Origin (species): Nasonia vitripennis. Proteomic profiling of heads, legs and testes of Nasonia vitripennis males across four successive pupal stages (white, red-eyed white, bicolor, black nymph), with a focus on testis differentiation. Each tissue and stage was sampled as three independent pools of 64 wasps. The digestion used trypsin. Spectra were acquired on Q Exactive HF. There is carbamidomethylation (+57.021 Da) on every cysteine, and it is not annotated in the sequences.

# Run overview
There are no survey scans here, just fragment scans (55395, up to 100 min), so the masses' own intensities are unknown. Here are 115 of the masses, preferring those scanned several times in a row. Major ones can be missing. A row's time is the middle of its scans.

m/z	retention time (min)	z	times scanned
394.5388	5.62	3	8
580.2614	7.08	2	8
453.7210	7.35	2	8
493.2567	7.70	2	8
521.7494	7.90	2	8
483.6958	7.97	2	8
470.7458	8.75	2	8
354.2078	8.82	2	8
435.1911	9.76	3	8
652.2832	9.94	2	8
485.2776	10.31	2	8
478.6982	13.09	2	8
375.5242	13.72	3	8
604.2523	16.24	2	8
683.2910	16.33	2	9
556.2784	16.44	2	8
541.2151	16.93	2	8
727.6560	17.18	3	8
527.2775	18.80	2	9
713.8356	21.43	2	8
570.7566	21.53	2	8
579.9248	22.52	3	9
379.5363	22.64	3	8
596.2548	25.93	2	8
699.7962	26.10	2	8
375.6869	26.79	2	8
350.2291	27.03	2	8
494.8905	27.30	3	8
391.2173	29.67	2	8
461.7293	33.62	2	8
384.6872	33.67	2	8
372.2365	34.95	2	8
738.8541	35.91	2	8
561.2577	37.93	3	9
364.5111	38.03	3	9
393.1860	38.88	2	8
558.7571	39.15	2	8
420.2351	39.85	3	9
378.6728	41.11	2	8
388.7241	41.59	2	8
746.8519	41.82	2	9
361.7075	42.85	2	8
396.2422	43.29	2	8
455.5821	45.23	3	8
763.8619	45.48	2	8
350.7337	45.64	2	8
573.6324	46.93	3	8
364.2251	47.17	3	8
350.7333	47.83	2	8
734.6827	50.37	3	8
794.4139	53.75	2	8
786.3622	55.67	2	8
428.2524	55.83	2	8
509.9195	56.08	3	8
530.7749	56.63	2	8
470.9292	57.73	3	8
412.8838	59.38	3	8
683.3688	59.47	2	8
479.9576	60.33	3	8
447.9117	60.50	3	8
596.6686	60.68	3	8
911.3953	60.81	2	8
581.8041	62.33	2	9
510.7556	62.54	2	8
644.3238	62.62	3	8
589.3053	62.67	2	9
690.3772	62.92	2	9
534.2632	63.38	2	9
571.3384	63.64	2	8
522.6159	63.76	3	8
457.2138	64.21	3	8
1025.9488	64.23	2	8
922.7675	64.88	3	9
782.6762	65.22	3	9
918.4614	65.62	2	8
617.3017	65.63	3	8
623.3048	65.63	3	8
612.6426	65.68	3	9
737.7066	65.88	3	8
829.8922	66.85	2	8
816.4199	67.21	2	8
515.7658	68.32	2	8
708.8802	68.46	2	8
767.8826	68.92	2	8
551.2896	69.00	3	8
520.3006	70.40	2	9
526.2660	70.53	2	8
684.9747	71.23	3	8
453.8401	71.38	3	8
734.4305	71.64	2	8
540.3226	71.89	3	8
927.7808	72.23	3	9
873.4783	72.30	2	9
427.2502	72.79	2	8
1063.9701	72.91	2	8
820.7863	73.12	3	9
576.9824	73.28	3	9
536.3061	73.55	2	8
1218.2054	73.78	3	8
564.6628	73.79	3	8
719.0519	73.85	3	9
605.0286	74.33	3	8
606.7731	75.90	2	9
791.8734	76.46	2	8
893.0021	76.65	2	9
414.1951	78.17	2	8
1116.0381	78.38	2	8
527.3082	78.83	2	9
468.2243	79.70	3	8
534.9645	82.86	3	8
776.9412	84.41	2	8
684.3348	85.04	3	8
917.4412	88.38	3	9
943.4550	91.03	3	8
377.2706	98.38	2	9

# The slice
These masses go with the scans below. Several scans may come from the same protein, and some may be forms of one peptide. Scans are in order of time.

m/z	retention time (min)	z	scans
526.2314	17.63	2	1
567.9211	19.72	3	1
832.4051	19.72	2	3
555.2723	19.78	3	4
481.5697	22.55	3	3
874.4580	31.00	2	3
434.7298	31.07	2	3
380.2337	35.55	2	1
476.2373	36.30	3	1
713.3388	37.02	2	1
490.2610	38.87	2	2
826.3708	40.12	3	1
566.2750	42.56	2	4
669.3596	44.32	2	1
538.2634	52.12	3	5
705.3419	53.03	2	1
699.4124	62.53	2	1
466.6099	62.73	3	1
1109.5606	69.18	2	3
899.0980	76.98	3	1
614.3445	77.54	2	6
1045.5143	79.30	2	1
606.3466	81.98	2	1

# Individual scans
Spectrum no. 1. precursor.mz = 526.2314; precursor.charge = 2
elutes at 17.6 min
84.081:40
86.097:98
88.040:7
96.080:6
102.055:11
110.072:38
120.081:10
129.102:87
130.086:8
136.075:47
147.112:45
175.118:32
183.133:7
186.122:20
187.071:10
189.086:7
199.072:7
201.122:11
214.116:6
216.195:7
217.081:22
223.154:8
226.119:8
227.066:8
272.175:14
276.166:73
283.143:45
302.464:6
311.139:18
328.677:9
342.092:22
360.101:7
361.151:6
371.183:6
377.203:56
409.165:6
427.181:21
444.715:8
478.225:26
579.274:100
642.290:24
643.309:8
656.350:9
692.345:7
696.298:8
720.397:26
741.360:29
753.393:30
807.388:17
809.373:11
Fragment matches:
86.097 immonium L/I
88.040 immonium D
102.055 a1
175.118 y1
217.081 a2
227.066 b2-H2O
276.166 y2
342.092 b3-H2O
360.101 b3
478.225 y4
579.274 y5
692.345 y6
807.388 y7
Top candidate: EDDITSDTR, 99%
Protein: Serpin domain-containing protein (A0A7M7R2F4)

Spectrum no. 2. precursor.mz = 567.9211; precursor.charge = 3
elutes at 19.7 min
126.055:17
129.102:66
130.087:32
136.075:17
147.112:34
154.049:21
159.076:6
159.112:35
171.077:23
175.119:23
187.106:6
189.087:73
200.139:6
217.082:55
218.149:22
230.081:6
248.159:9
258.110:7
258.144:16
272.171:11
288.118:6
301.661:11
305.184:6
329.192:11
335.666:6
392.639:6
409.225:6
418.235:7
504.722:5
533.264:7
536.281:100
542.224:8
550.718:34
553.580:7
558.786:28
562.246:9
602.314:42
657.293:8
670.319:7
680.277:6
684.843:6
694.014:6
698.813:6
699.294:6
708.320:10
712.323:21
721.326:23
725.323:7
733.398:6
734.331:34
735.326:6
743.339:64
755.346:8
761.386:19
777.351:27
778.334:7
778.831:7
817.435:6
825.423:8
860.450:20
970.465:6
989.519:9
Fragment matches:
129.102 y1-H2O
130.087 y1-NH3
147.112 y1
159.076 internal-SA
189.087 a2
200.139 y2-H2O
217.082 b2
218.149 y2
288.118 b3
301.661 y6^2
305.184 y3
409.225 y8^2
550.718 b10^2
562.246 p-NH3^3
602.314 y6
657.293 y12^2
698.813 y13-H2O^2
699.294 b13^2
734.331 y14-H2O^2
743.339 y14^2
778.334 b15^2
778.831 b15^2 M+1
817.435 y8
Top candidate: SEATEIDTSKPAESAK, carrying a calcium ion in place of two protons (+37.947 Da) at an undetermined site, 90%
Protein: Serpin domain-containing protein (A0A7M7R2F4)

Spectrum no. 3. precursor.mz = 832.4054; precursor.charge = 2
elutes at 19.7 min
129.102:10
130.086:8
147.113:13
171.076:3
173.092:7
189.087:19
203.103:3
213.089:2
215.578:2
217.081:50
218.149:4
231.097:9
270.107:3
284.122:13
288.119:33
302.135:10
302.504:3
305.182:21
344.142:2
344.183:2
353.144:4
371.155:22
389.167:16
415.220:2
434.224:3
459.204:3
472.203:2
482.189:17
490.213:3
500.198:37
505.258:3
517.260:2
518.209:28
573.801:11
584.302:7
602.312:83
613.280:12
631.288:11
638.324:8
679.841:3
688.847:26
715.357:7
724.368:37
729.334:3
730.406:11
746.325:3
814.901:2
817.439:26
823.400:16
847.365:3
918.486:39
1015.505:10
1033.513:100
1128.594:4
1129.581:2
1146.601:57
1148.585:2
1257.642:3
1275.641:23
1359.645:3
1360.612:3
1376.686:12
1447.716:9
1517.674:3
Compared with scan 2, the neutral mass is about 37.95 Da lighter. Shared peaks include that scan's b2, b3, y1, y2, y3, y6 and y8. Moved by the same mass, divided by the ion's charge: scan 2's y12^2 to 638.324, y14^2 to 724.368.
Fragment matches:
129.102 y1-H2O
130.086 y1-NH3
147.113 y1
173.092 internal-AT
189.087 a2
203.103 internal-TE-CO
213.089 internal-TE-H2O
217.081 b2
218.149 y2
231.097 internal-TE
270.107 b3-H2O
284.122 internal-EAT-H2O
288.119 b3
302.135 internal-EAT
305.182 y3
344.183 internal-TEI
371.155 b4-H2O
389.167 b4
415.220 internal-ATEI
434.224 y4
459.204 internal-TEID
490.213 a5
500.198 b5-H2O
505.258 y5
517.260 y10^2
518.209 b5
573.801 y11^2
584.302 y6-H2O
602.312 y6
613.280 b6-H2O
631.288 b6
638.324 y12^2
679.841 y13-H2O^2
688.847 y13^2
715.357 y14-H2O^2
724.368 y14^2
730.406 y7
746.325 b7
817.439 y8
823.400 p-H2O^2
847.365 b8
918.486 y9
1015.505 y10-H2O
1033.513 y10
1128.594 y11-H2O
1129.581 y11-NH3
1146.601 y11
1257.642 y12-H2O
1275.641 y12
1376.686 y13
1447.716 y14
Top candidate: SEATEIDTSKPAESAK, 99%
Protein: Serpin domain-containing protein (A0A7M7R2F4)

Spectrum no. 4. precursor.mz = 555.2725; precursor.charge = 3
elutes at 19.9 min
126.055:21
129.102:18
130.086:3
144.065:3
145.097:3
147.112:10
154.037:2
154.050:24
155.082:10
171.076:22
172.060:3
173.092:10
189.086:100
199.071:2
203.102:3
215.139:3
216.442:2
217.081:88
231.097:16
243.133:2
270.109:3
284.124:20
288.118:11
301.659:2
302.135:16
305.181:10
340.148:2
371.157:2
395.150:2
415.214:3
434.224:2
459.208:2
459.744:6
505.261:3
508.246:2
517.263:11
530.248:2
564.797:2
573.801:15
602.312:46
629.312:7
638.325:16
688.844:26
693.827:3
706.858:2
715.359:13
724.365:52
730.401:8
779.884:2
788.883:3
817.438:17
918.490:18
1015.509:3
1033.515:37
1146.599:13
Same neutral mass as scan 3, in a different charge state and at about the same time. Recurring here: scan 3's y9, y10, y10^2, y11, y11^2, y12^2, y13^2 and y14^2.
Fragment matches:
129.102 y1-H2O
130.086 y1-NH3
145.097 internal-AT-CO
147.112 y1
155.082 internal-AT-H2O
173.092 internal-AT
189.086 a2
199.071 b2-H2O
203.102 internal-TE-CO
215.139 internal-EI-CO
217.081 b2
231.097 internal-TE
243.133 internal-EI
270.109 b3-H2O
284.124 internal-EAT-H2O
288.118 b3
301.659 y6^2
302.135 internal-EAT
305.181 y3
371.157 b4-H2O
434.224 y4
459.208 internal-TEID
459.744 y9^2
505.261 y5
517.263 y10^2
564.797 y11-H2O^2
573.801 y11^2
602.312 y6
629.312 y12-H2O^2
638.325 y12^2
688.844 y13^2
715.359 y14-H2O^2
724.365 y14^2
730.401 y7
779.884 y15-H2O^2
788.883 y15^2
817.438 y8
918.490 y9
1015.509 y10-H2O
1033.515 y10
1146.599 y11
Top candidate: SEATEIDTSKPAESAK, 99%
Protein: Serpin domain-containing protein (A0A7M7R2F4)

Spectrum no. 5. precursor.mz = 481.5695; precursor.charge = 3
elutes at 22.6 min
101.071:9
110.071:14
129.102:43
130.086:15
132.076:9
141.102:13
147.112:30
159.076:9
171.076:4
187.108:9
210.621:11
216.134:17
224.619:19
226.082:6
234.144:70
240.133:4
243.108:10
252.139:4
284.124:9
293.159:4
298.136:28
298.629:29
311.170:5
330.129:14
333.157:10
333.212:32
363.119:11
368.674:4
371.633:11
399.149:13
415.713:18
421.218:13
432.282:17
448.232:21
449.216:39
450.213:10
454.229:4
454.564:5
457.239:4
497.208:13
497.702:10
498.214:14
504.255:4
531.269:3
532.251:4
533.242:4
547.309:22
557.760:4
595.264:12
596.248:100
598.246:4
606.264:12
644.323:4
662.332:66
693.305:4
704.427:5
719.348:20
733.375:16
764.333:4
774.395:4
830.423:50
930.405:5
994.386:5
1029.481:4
Fragment matches:
101.071 a1
110.071 immonium H
129.102 y1-H2O
130.086 y1-NH3
147.112 y1
187.108 internal-VS
216.134 y2-H2O
224.619 b4-H2O^2
234.144 y2
284.124 internal-PAD
298.136 b5-H2O^2
298.629 b5-NH3^2
311.170 b3-H2O
330.129 internal-DDV
333.212 y3
399.149 internal-PADD
415.713 y8^2
432.282 y4
448.232 b4-H2O
449.216 b4-NH3
497.208 b9-H2O^2
497.702 b9-NH3^2
498.214 internal-PADDV
547.309 y5
557.760 y10^2
595.264 b5-H2O
596.248 b5-NH3
644.323 y6-H2O
662.332 y6
693.305 b6-NH3
733.375 y7
764.333 b7-NH3
830.423 y8
994.386 b9-NH3
Top candidate: QSLHM(ox)PADDVVSK, 99%
Protein: Serpin domain-containing protein (A0A7M7R2F4)

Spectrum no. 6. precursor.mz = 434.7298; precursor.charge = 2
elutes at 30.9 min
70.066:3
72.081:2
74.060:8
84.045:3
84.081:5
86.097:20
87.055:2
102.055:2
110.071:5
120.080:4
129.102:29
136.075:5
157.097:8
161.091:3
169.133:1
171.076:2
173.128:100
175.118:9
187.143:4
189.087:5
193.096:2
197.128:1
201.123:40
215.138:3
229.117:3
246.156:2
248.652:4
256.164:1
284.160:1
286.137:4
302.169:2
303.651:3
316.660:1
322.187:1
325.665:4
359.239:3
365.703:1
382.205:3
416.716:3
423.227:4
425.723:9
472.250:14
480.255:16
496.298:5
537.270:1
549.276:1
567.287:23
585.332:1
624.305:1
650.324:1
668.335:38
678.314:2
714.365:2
Fragment matches:
74.060 immonium T
86.097 immonium L/I
120.080 immonium F
161.091 internal-TS-CO
171.076 internal-TS-H2O
173.128 a2
175.118 y1
187.143 internal-LT-CO
189.087 internal-TS
197.128 internal-LT-H2O
201.123 b2
215.138 internal-LT
284.160 b3-H2O
302.169 b3
322.187 y2
325.665 y6-H2O^2
382.205 y7-H2O^2
425.723 p-H2O^2
480.255 y4
549.276 y5-H2O
567.287 y5
650.324 y6-H2O
668.335 y6
Top candidate: SLTSGTFR, 99%
Protein: Serpin domain-containing protein (A0A7M7R2F4)

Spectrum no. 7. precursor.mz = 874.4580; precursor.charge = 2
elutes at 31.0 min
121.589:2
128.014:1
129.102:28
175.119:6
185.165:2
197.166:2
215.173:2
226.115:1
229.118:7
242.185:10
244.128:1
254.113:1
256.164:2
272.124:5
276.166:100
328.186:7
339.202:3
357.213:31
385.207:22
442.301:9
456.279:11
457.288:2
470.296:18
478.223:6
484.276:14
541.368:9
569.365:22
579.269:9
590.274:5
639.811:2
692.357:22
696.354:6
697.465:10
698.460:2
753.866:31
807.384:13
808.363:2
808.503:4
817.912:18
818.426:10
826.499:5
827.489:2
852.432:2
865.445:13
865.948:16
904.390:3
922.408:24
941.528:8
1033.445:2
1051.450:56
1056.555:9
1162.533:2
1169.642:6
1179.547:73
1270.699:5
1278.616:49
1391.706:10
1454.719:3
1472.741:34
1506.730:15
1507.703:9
Against scan 1, this peptide measures about 696.45 Da heavier. Recurring here: that scan's y1, y2, y4, y5, y6 and y7. Shifted by that mass: that scan's b3 to 1056.555 (b9 here).
Fragment matches:
175.119 y1
229.118 internal-DI
242.185 b2
244.128 internal-KD
276.166 y2
328.186 internal-DIV
339.202 b3-H2O
357.213 b3
442.301 a4
456.279 internal-KDIV
470.296 b4
478.223 y4
541.368 a5
569.365 b5
579.269 y5
590.274 y10^2
639.811 y11^2
692.357 y6
696.354 y12^2
697.465 b6
753.866 y13^2
807.384 y7
817.912 y14^2
826.499 b7
865.445 p-H2O^2
865.948 p-NH3^2
904.390 y8-H2O
922.408 y8
941.528 b8
1033.445 y9-H2O
1051.450 y9
1056.555 b9
1162.533 y10-NH3
1169.642 b10
1179.547 y10
1270.699 b11
1278.616 y11
1391.706 y12
1454.719 b13-H2O
1472.741 b13
1506.730 y13
Top candidate: IKDIVKEDDITSDTR, 99%
Protein: Serpin domain-containing protein (A0A7M7R2F4)

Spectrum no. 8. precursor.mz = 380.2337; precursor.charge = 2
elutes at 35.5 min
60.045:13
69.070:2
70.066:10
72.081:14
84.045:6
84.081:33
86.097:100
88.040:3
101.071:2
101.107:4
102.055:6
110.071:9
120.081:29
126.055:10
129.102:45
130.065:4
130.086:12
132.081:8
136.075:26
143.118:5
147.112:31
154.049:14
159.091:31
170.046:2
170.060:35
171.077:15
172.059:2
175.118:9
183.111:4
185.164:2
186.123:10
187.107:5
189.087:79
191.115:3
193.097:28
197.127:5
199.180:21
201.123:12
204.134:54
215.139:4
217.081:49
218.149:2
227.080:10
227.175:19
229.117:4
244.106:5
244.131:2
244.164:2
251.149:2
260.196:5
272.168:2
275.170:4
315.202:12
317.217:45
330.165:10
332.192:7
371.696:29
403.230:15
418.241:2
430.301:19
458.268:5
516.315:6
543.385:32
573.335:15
Fragment matches:
60.045 a1
84.045 immonium E-H2O
84.081 immonium K-NH3
86.097 immonium L/I
101.107 immonium K
102.055 immonium E
129.102 y1-H2O
130.086 y1-NH3
147.112 y1
186.123 y2-H2O
187.107 y2-NH3
189.087 a2
199.180 internal-LI-CO
204.134 y2
217.081 b2
227.175 internal-LI
317.217 y3
330.165 b3
430.301 y4
543.385 y5
Top candidate: SELIIGK, 99%
Protein: NADP-dependent oxidoreductase domain-containing protein (100114845, A0A7M7J559)

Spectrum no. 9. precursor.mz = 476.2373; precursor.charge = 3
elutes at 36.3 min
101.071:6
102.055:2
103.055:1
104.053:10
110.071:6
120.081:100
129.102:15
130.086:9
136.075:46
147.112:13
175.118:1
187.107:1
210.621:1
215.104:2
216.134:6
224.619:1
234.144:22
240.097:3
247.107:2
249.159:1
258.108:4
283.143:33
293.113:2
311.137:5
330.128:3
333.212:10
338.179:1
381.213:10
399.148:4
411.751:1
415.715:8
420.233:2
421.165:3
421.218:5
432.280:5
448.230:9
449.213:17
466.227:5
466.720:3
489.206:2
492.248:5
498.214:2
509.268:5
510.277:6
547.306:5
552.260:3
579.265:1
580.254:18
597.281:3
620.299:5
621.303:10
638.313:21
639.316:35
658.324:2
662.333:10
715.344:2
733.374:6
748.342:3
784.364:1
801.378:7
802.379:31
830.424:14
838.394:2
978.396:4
Relative to scan 5, the neutral mass is about 16.00 Da lighter. The peaks in common include scan 5's y2, y3, y4, y5, y6, y7, y8 and y8^2.
Fragment matches:
101.071 a1
104.053 immonium M
110.071 immonium H
129.102 y1-H2O
130.086 y1-NH3
147.112 y1
216.134 y2-H2O
224.619 b4-H2O^2
234.144 y2
330.128 internal-DDV
333.212 y3
338.179 internal-SLH
399.148 internal-PADD
415.715 y8^2
432.280 y4
448.230 b4-H2O
449.213 b4-NH3
489.206 b9-H2O^2
498.214 b9^2
547.306 y5
579.265 b5-H2O
580.254 b5-NH3
597.281 b5
662.333 y6
733.374 y7
748.342 b7-NH3
830.424 y8
978.396 b9-NH3
Top candidate: QSLHMPADDVVSK, 99%
Protein: Serpin domain-containing protein (A0A7M7R2F4)
Probable second peptide in the scan: FYEQFSK, 2+, precursor 474.73. Ions: b2 311.137, y3 381.213, y4 509.268, y5 638.313, y6 801.378

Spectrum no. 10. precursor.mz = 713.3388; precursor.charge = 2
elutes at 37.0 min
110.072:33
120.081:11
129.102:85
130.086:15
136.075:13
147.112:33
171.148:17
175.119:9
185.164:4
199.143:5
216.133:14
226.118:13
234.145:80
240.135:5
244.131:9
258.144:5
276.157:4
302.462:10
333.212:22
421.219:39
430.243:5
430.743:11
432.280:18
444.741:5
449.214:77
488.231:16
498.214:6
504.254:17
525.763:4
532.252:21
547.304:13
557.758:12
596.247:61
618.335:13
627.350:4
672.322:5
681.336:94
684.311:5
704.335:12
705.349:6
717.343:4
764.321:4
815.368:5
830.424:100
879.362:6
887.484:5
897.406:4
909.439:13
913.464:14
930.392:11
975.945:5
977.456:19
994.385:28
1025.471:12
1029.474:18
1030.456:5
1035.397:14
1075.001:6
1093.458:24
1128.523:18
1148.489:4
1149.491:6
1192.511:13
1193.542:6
Relative to scan 5, the neutral mass is about 17.02 Da lighter. The peaks in common include that scan's y1, y2, y3, y4, y5, y8 and y10^2.
Fragment matches:
110.072 immonium H
129.102 y1-H2O
130.086 y1-NH3
147.112 y1
171.148 internal-VV-CO
199.143 internal-VV
216.133 y2-H2O
234.145 y2
333.212 y3
421.219 a4
432.280 y4
449.214 b4
498.214 internal-PADDV
525.763 y10-CH4SO^2
532.252 b5-CH4SO
547.304 y5
557.758 y10^2
596.247 b5
681.336 p-CH4SO^2
704.335 p-H2O^2
815.368 b8-CH4SO
830.424 y8
879.362 b8
913.464 y9-CH4SO
930.392 b9-CH4SO
977.456 y9
994.385 b9
1093.458 b10
1128.523 b11-CH4SO
1192.511 b11
Top candidate: (pyro)-QSLHM(ox)PADDVVSK, 99%
Protein: Serpin domain-containing protein (A0A7M7R2F4)

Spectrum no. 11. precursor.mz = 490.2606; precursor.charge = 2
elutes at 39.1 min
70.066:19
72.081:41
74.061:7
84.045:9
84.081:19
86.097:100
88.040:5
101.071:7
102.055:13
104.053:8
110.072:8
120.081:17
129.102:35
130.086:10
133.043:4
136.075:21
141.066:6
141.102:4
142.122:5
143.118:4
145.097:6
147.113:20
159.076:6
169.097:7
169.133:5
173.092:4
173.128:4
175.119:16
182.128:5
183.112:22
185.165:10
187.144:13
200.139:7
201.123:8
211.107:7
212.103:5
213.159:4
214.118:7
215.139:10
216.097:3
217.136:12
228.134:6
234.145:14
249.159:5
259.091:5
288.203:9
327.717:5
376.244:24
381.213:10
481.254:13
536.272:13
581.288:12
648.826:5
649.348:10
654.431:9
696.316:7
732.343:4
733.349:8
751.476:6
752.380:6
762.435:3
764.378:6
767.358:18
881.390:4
Fragment matches:
72.081 immonium V
84.045 immonium E-H2O
84.081 immonium K-NH3
86.097 immonium L/I
101.071 a1
102.055 immonium E
120.081 immonium F
129.102 y1-H2O
130.086 y1-NH3
147.113 y1
200.139 a2
211.107 b2-NH3
228.134 b2
234.145 y2
381.213 y3
481.254 p-H2O^2
581.288 b5-H2O
752.380 y6
Top candidate: QVEEIFSK, 98%
Protein: RRM domain-containing protein (A0A7M7LNA2)

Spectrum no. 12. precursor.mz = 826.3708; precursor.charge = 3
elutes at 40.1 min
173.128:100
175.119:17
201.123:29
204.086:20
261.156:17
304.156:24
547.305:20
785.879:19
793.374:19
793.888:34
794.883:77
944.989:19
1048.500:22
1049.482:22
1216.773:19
Fragment matches: no ion series assigned
Top candidate: no reliable match

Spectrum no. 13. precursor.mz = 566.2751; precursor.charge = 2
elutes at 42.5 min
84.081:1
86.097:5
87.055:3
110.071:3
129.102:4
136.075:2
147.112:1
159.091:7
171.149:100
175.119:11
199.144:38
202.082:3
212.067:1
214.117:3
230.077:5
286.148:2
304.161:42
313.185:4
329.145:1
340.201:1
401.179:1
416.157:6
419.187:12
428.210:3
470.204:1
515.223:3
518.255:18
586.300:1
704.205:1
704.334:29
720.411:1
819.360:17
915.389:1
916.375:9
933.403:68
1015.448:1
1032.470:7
Fragment matches:
87.055 immonium N
159.091 immonium W
171.149 a2
175.119 y1
199.144 b2
202.082 internal-ND-CO
214.117 internal-VN
230.077 internal-ND
286.148 y2-H2O
304.161 y2
313.185 b3
329.145 internal-VND
401.179 y3-H2O
416.157 internal-NDW
419.187 y3
428.210 b4
515.223 internal-VNDW
518.255 y4
704.334 y5
819.360 y6
915.389 y7-H2O
916.375 y7-NH3
933.403 y7
1015.448 y8-NH3
1032.470 y8
Top candidate: VVNDWVDER, 99%
Protein: Serpin domain-containing protein (A0A7M7R2F4)

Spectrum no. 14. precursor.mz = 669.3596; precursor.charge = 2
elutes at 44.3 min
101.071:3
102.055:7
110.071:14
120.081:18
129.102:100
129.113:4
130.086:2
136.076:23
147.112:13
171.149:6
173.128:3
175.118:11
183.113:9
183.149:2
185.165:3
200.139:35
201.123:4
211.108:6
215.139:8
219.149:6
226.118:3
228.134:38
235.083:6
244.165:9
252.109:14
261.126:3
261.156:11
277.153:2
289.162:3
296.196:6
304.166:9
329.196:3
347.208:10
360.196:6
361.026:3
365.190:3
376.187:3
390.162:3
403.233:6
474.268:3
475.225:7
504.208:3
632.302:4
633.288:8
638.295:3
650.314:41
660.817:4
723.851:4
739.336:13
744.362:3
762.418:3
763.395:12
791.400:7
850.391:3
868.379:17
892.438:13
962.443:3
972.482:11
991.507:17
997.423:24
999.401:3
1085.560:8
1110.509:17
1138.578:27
Fragment matches:
102.055 immonium E
120.081 immonium F
129.102 y1-H2O
130.086 y1-NH3
136.076 immonium Y
147.112 y1
183.113 b2-NH3
200.139 b2
261.156 y2
329.196 b3-H2O
347.208 b3
376.187 internal-FVE
390.162 internal-PYE
504.208 internal-PYEN
632.302 y5-H2O
633.288 y5-NH3
650.314 y5
763.395 y6
892.438 y7
991.507 y8
1138.578 y9
Top candidate: AKFVELPYENK, 99%
Protein: Serpin domain-containing protein (A0A7M7R2F4)
Probable second peptide in the scan: LNIEETYDANR, 2+, precursor 669.32. Ions: y1 175.118, b2 228.134, y2 289.162, y3 360.196, y4 475.225, y6 739.336, y7 868.379, y8 997.423, y9 1110.509

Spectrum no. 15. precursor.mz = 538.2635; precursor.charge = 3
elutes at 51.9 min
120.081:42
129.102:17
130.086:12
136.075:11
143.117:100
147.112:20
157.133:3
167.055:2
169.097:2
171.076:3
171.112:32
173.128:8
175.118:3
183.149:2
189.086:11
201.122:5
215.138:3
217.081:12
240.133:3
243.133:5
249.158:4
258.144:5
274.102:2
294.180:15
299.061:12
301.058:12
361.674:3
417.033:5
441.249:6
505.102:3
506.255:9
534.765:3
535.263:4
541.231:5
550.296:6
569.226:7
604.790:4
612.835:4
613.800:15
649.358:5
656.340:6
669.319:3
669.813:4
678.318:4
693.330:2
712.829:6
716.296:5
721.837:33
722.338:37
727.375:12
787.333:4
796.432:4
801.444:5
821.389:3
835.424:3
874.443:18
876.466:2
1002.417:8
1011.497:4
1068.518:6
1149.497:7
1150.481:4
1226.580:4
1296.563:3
Fragment matches:
120.081 immonium F
129.102 y1-H2O
130.086 y1-NH3
143.117 a2
147.112 y1
171.112 b2
189.086 internal-SE-CO
217.081 internal-SE
240.133 b3-H2O
258.144 b3
274.102 internal-SEG
294.180 y2
441.249 y3
506.255 y8^2
534.765 y9^2
535.263 y9^2 M+1
604.790 y11-H2O^2
613.800 y11^2
656.340 y5
669.319 y12-H2O^2
669.813 y12-NH3^2
678.318 y12^2
712.829 y13-H2O^2
721.837 y13^2
722.338 y13^2 M+1
727.375 y6
874.443 y7
1011.497 y8
1068.518 y9
1226.580 y11
Top candidate: AVSEGTGHFATNFFK, 99%
Protein: Serpin domain-containing protein (A0A7M7R2F4)

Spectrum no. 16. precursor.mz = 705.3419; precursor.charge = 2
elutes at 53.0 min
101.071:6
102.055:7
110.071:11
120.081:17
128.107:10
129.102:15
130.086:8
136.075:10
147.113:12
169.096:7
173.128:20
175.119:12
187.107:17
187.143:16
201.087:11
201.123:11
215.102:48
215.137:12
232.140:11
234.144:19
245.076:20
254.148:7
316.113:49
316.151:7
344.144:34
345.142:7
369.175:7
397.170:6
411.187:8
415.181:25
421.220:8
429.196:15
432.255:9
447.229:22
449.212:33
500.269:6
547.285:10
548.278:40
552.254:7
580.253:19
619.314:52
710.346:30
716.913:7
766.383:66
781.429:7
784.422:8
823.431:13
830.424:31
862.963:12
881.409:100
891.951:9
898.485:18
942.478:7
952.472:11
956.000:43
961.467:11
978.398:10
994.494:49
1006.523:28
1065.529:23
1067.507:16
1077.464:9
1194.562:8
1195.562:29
Fragment matches:
101.071 immonium Q
102.055 immonium E
120.081 immonium F
175.119 y1
187.107 a2
201.087 internal-EA
215.102 b2
232.140 y2
245.076 internal-DE
316.113 internal-DEA
316.151 a3
344.144 b3
397.170 b4-H2O
415.181 b4
429.196 internal-DEAL
447.229 y4
548.278 y5
619.314 y6
766.383 y7
881.409 y8
994.494 y9
1065.529 y10
1194.562 y11
1195.562 y11 M+1
Top candidate: VDEALDFATSQGR at M+1, 90%
Protein: Leukotriene A(4) hydrolase (A0A7M7G9D0)

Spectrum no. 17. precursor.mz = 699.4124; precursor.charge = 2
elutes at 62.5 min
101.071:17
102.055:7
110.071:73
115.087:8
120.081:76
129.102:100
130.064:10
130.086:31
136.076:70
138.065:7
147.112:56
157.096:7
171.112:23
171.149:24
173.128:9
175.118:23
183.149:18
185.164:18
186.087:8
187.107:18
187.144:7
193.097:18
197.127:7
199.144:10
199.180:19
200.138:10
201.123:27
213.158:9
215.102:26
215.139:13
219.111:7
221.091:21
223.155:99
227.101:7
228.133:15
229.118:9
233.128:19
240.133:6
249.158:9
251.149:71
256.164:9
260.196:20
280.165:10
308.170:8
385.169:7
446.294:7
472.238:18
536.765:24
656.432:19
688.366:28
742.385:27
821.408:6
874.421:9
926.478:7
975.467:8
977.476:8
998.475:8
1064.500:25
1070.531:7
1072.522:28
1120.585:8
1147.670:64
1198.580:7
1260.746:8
Fragment matches:
110.071 immonium H
129.102 y1-H2O
130.086 y1-NH3
136.076 immonium Y
147.112 y1
171.112 internal-IG
173.128 internal-IS-CO
185.164 internal-VL-CO
187.107 internal-SV
187.144 internal-IT-CO
193.097 internal-GY-CO
197.127 internal-IT-H2O
201.123 internal-IS
213.158 internal-VL
215.139 internal-IT
221.091 internal-GY
223.155 a2
251.149 b2
260.196 y2
308.170 b3
446.294 y4
656.432 y6
742.385 b7
1147.670 y11
1260.746 y12
Top candidate: HIGITGYPISVLK, 99%
Protein: NADP-dependent oxidoreductase domain-containing protein (100114845, A0A7M7J559)

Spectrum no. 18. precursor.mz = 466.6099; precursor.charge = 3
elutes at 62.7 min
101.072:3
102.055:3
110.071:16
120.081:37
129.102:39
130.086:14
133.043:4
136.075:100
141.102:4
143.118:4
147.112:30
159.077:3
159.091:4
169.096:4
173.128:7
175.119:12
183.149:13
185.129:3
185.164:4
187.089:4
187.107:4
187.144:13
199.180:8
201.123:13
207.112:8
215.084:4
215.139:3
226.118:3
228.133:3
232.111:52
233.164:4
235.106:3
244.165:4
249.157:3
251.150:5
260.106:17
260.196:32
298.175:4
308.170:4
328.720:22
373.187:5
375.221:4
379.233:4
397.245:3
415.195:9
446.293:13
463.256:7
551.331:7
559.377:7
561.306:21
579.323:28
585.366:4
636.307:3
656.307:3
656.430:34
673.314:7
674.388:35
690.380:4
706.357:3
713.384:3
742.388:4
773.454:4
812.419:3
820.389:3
Same neutral mass as scan 17, in a different charge state and at about the same time. Recurring here: that scan's b2, b3, b7, y1, y2, y4 and y6.
Fragment matches:
110.071 immonium H
129.102 y1-H2O
130.086 y1-NH3
136.075 immonium Y
147.112 y1
159.077 internal-TG
169.096 internal-SV-H2O
173.128 internal-IS-CO
187.107 internal-SV
201.123 internal-IS
215.139 y4-NH3^2
251.150 b2
260.196 y2
298.175 internal-PIS
308.170 b3
328.720 y6^2
397.245 internal-PISV
446.293 y4
551.331 a6
559.377 y5
561.306 b6-H2O
579.323 b6
656.430 y6
742.388 b7
Top candidate: HIGITGYPISVLK, 99%
Protein: NADP-dependent oxidoreductase domain-containing protein (100114845, A0A7M7J559)

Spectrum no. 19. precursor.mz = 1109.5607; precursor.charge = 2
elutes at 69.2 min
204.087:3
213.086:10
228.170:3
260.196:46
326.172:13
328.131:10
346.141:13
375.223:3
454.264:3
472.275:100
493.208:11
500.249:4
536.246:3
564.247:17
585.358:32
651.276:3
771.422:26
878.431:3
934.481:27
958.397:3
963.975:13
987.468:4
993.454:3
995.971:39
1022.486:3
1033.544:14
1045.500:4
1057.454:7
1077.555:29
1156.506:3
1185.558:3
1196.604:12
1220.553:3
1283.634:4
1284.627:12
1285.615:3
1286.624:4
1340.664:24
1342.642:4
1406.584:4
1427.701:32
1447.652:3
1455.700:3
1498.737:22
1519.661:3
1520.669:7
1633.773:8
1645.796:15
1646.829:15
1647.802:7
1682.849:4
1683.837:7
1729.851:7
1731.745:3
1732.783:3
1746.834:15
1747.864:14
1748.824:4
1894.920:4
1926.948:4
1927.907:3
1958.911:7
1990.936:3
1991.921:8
Fragment matches:
213.086 internal-PD
228.170 b2
260.196 y2
326.172 internal-LPD
328.131 internal-PTM(ox)-H2O
346.141 internal-PTM(ox)
375.223 y3
454.264 y4-H2O
472.275 y4
493.208 internal-PTM(ox)F
564.247 internal-PTM(ox)FA
585.358 y5
651.276 internal-PTM(ox)FAS
771.422 y7
878.431 b8
934.481 y8
963.975 y18-CH4SO^2
987.468 y18-NH3^2
995.971 y18^2
1022.486 b10
1033.544 y9
1045.500 y19^2
1077.555 p-CH4SO^2
1185.558 b11
1196.604 y10
1283.634 y11
1284.627 b12
1340.664 y12
1427.701 y13
1498.737 y14
1645.796 y15
1746.834 b16
1894.920 b18-CH4SO
1926.948 y18-CH4SO
1958.911 b18
1990.936 y18
Top candidate: KVPTM(ox)FASGSYVYGELPDLK, 99%
Protein: Serpin domain-containing protein (A0A7M7R2F4)

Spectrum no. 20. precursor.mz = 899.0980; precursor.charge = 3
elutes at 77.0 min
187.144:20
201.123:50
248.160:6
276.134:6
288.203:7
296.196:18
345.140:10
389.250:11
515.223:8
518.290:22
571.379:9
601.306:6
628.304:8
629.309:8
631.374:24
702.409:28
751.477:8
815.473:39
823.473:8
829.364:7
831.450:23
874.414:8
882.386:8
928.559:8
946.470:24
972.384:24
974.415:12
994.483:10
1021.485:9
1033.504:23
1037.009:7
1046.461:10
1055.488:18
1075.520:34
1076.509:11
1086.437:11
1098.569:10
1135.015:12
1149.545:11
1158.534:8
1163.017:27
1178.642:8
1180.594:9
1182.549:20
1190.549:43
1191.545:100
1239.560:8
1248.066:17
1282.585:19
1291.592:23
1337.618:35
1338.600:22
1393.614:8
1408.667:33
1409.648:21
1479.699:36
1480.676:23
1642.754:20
Fragment matches:
201.123 b2
288.203 y2
296.196 b3-H2O
389.250 y3
518.290 y4
631.374 y5
702.409 y6
831.450 y7
946.470 y8
1046.461 y18-H2O^2
1055.488 y18^2
1075.520 y9
1163.017 y21^2
1182.549 y22-H2O^2
1190.549 y10
1191.545 y22^2
1239.560 y23-NH3^2
1248.066 y23^2
1282.585 y24-H2O^2
1291.592 y24^2
1337.618 y11
1408.667 y12
1479.699 y13
1642.754 y14
Top candidate: LSLGGGTLGCHYAAFDEDEAIETIR, 99%
Protein: NADP-dependent oxidoreductase domain-containing protein (100114845, A0A7M7J559)

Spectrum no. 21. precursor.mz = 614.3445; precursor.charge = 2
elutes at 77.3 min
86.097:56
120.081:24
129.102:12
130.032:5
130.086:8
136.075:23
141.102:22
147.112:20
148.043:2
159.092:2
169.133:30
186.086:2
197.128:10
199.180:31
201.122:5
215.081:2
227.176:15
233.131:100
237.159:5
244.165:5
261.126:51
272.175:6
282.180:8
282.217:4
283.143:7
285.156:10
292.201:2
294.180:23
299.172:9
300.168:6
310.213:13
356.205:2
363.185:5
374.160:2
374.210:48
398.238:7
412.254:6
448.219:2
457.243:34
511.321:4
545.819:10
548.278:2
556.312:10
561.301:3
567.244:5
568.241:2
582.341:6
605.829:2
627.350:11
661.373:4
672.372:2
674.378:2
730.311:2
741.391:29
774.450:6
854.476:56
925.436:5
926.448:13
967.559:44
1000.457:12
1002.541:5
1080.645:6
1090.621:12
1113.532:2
Fragment matches:
86.097 immonium L/I
120.081 immonium F
129.102 y1-H2O
130.086 y1-NH3
136.075 immonium Y
147.112 y1
186.086 internal-NA
197.128 b2-CH4SO
199.180 internal-LL-CO
227.176 internal-LL
233.131 a2
261.126 b2
285.156 internal-NAV
294.180 y2
299.172 internal-LNA
310.213 b3-CH4SO
374.210 b3
398.238 internal-LNAV
412.254 internal-LLNA
448.219 internal-NAVY
457.243 y3
556.312 y4
582.341 p-CH4SO^2
605.829 p-NH3^2
627.350 y5
672.372 b6
741.391 y6
854.476 y7
967.559 y8
1080.645 y9
Top candidate: M(ox)LLLNAVYFK, 50%; or M(ox)ILLNAVYFK, 50%
Protein: Serpin domain-containing protein (A0A7M7R2F4)

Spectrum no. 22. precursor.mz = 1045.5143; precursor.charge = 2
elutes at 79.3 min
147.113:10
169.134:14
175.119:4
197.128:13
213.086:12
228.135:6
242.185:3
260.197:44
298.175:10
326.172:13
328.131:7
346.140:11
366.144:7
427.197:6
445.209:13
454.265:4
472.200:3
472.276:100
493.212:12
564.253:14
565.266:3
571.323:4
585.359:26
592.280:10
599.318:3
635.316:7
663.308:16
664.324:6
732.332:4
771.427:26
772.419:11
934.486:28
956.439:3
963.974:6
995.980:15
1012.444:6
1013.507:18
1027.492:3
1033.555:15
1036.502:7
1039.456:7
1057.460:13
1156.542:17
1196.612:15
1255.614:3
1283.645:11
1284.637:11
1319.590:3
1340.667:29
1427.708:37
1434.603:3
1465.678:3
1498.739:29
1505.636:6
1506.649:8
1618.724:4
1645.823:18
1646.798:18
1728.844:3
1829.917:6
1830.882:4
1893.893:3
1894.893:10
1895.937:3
Compared with scan 19, this peptide measures about 128.09 Da lighter. Shared peaks include that scan's y9, y10, y11, y12, y13, y14, y15 and y18^2. Moved by the same mass: that scan's b11 to 1057.460 (b10 here), b12 to 1156.542 (b11 here), b16 to 1618.724 (b15 here).
Fragment matches:
147.113 y1
169.134 a2
197.128 b2
213.086 internal-PD
242.185 y2-H2O
260.197 y2
298.175 b3
326.172 internal-LPD
328.131 internal-PTM(ox)-H2O
346.140 internal-PTM(ox)
427.197 b4-H2O
445.209 b4
454.265 y4-H2O
472.276 y4
493.212 internal-PTM(ox)F
585.359 y5
592.280 b5
599.318 b6-CH4SO
635.316 a6
663.308 b6
732.332 b7-H2O
771.427 y7
934.486 y8
963.974 y18-CH4SO^2
995.980 y18^2
1013.507 p-CH4SO^2
1033.555 y9
1036.502 p-H2O^2
1039.456 b10-H2O
1057.460 b10
1156.542 b11
1196.612 y10
1283.645 y11
1284.637 y11 M+1
1319.590 b12
1340.667 y12
1427.708 y13
1498.739 y14
1505.636 b14
1506.649 b14 M+1
1618.724 b15
1645.823 y15
1728.844 y16-CH4SO
1893.893 y17
Top candidate: VPTM(ox)FASGSYVYGELPDLK, 99%
Protein: Serpin domain-containing protein (A0A7M7R2F4)

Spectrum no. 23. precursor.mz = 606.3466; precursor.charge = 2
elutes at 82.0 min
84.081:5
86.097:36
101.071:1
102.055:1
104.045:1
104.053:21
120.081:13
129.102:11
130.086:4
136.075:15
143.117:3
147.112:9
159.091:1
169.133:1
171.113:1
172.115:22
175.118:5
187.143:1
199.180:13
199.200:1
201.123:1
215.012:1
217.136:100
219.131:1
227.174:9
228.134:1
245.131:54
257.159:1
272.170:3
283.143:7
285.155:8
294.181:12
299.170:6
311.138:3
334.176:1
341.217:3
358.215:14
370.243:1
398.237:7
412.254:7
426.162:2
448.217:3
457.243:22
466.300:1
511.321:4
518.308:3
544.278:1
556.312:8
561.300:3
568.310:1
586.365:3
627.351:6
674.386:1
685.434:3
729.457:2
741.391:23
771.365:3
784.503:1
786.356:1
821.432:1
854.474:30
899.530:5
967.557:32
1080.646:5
Fragment matches:
84.081 immonium K-NH3
86.097 immonium L/I
104.053 immonium M
120.081 immonium F
129.102 y1-H2O
130.086 y1-NH3
136.075 immonium Y
143.117 internal-AV-CO
147.112 y1
171.113 internal-AV
199.180 internal-LL-CO
217.136 a2
227.174 internal-LL
228.134 internal-LN
245.131 b2
283.143 internal-YF-CO
285.155 internal-NAV
294.181 y2
299.170 internal-LNA
311.138 internal-YF
334.176 internal-AVY
341.217 internal-LLN
358.215 b3
398.237 internal-LNAV
412.254 internal-LLNA
448.217 internal-NAVY
457.243 y3
556.312 y4
568.310 b5-NH3
627.351 y5
741.391 y6
854.474 y7
967.557 y8
1080.646 y9
Top candidate: MLLLNAVYFK, 50%; or MILLNAVYFK, 50%
Protein: Serpin domain-containing protein (A0A7M7R2F4)

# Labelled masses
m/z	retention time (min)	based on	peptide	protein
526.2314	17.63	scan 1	EDDITSDTR	Serpin domain-containing protein (A0A7M7R2F4)
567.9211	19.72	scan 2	SEATEIDTSKPAESAK and a calcium ion in place of two protons (+37.947 Da), position not fixed by the fragments	Serpin domain-containing protein (A0A7M7R2F4)
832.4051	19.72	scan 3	SEATEIDTSKPAESAK	Serpin domain-containing protein (A0A7M7R2F4)
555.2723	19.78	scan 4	SEATEIDTSKPAESAK	Serpin domain-containing protein (A0A7M7R2F4)
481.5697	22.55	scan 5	QSLHM(ox)PADDVVSK	Serpin domain-containing protein (A0A7M7R2F4)
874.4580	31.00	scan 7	IKDIVKEDDITSDTR	Serpin domain-containing protein (A0A7M7R2F4)
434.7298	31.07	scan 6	SLTSGTFR	Serpin domain-containing protein (A0A7M7R2F4)
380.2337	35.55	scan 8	SELIIGK	NADP-dependent oxidoreductase domain-containing protein (A0A7M7J559)
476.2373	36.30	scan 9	QSLHMPADDVVSK	Serpin domain-containing protein (A0A7M7R2F4)
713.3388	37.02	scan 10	(pyro)-QSLHM(ox)PADDVVSK	Serpin domain-containing protein (A0A7M7R2F4)
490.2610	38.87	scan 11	QVEEIFSK	RRM domain-containing protein (A0A7M7LNA2)
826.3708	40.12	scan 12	unlabelled	-
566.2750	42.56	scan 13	VVNDWVDER	Serpin domain-containing protein (A0A7M7R2F4)
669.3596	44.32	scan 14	AKFVELPYENK	Serpin domain-containing protein (A0A7M7R2F4)
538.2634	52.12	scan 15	AVSEGTGHFATNFFK	Serpin domain-containing protein (A0A7M7R2F4)
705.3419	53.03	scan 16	VDEALDFATSQGR at M+1	Leukotriene A(4) hydrolase (A0A7M7G9D0)
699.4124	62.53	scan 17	HIGITGYPISVLK	NADP-dependent oxidoreductase domain-containing protein (A0A7M7J559)
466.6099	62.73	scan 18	HIGITGYPISVLK	NADP-dependent oxidoreductase domain-containing protein (A0A7M7J559)
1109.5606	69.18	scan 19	KVPTM(ox)FASGSYVYGELPDLK	Serpin domain-containing protein (A0A7M7R2F4)
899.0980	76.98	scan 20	LSLGGGTLGCHYAAFDEDEAIETIR	NADP-dependent oxidoreductase domain-containing protein (A0A7M7J559)
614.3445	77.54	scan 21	M(ox)LLLNAVYFK (I or L uncertain)	Serpin domain-containing protein (A0A7M7R2F4)
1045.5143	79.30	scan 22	VPTM(ox)FASGSYVYGELPDLK	Serpin domain-containing protein (A0A7M7R2F4)
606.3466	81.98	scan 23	MLLLNAVYFK (I or L uncertain)	Serpin domain-containing protein (A0A7M7R2F4)

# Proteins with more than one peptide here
- Scans 1, 2, 3, 4, 5, 6, 7, 9, 10, 13, 14, 15, 19, 21, 22 and 23: 11 peptides of Serpin domain-containing protein (A0A7M7R2F4). These scans cover residues 29-43, 82-94, 132-164, 169-193 and 219-249 of its 405 residues.
- Scans 8, 17, 18 and 20: 3 peptides of NADP-dependent oxidoreductase domain-containing protein (100114845, A0A7M7J559). These scans cover residues 162-186, 207-213 and 299-311 of its 471 residues.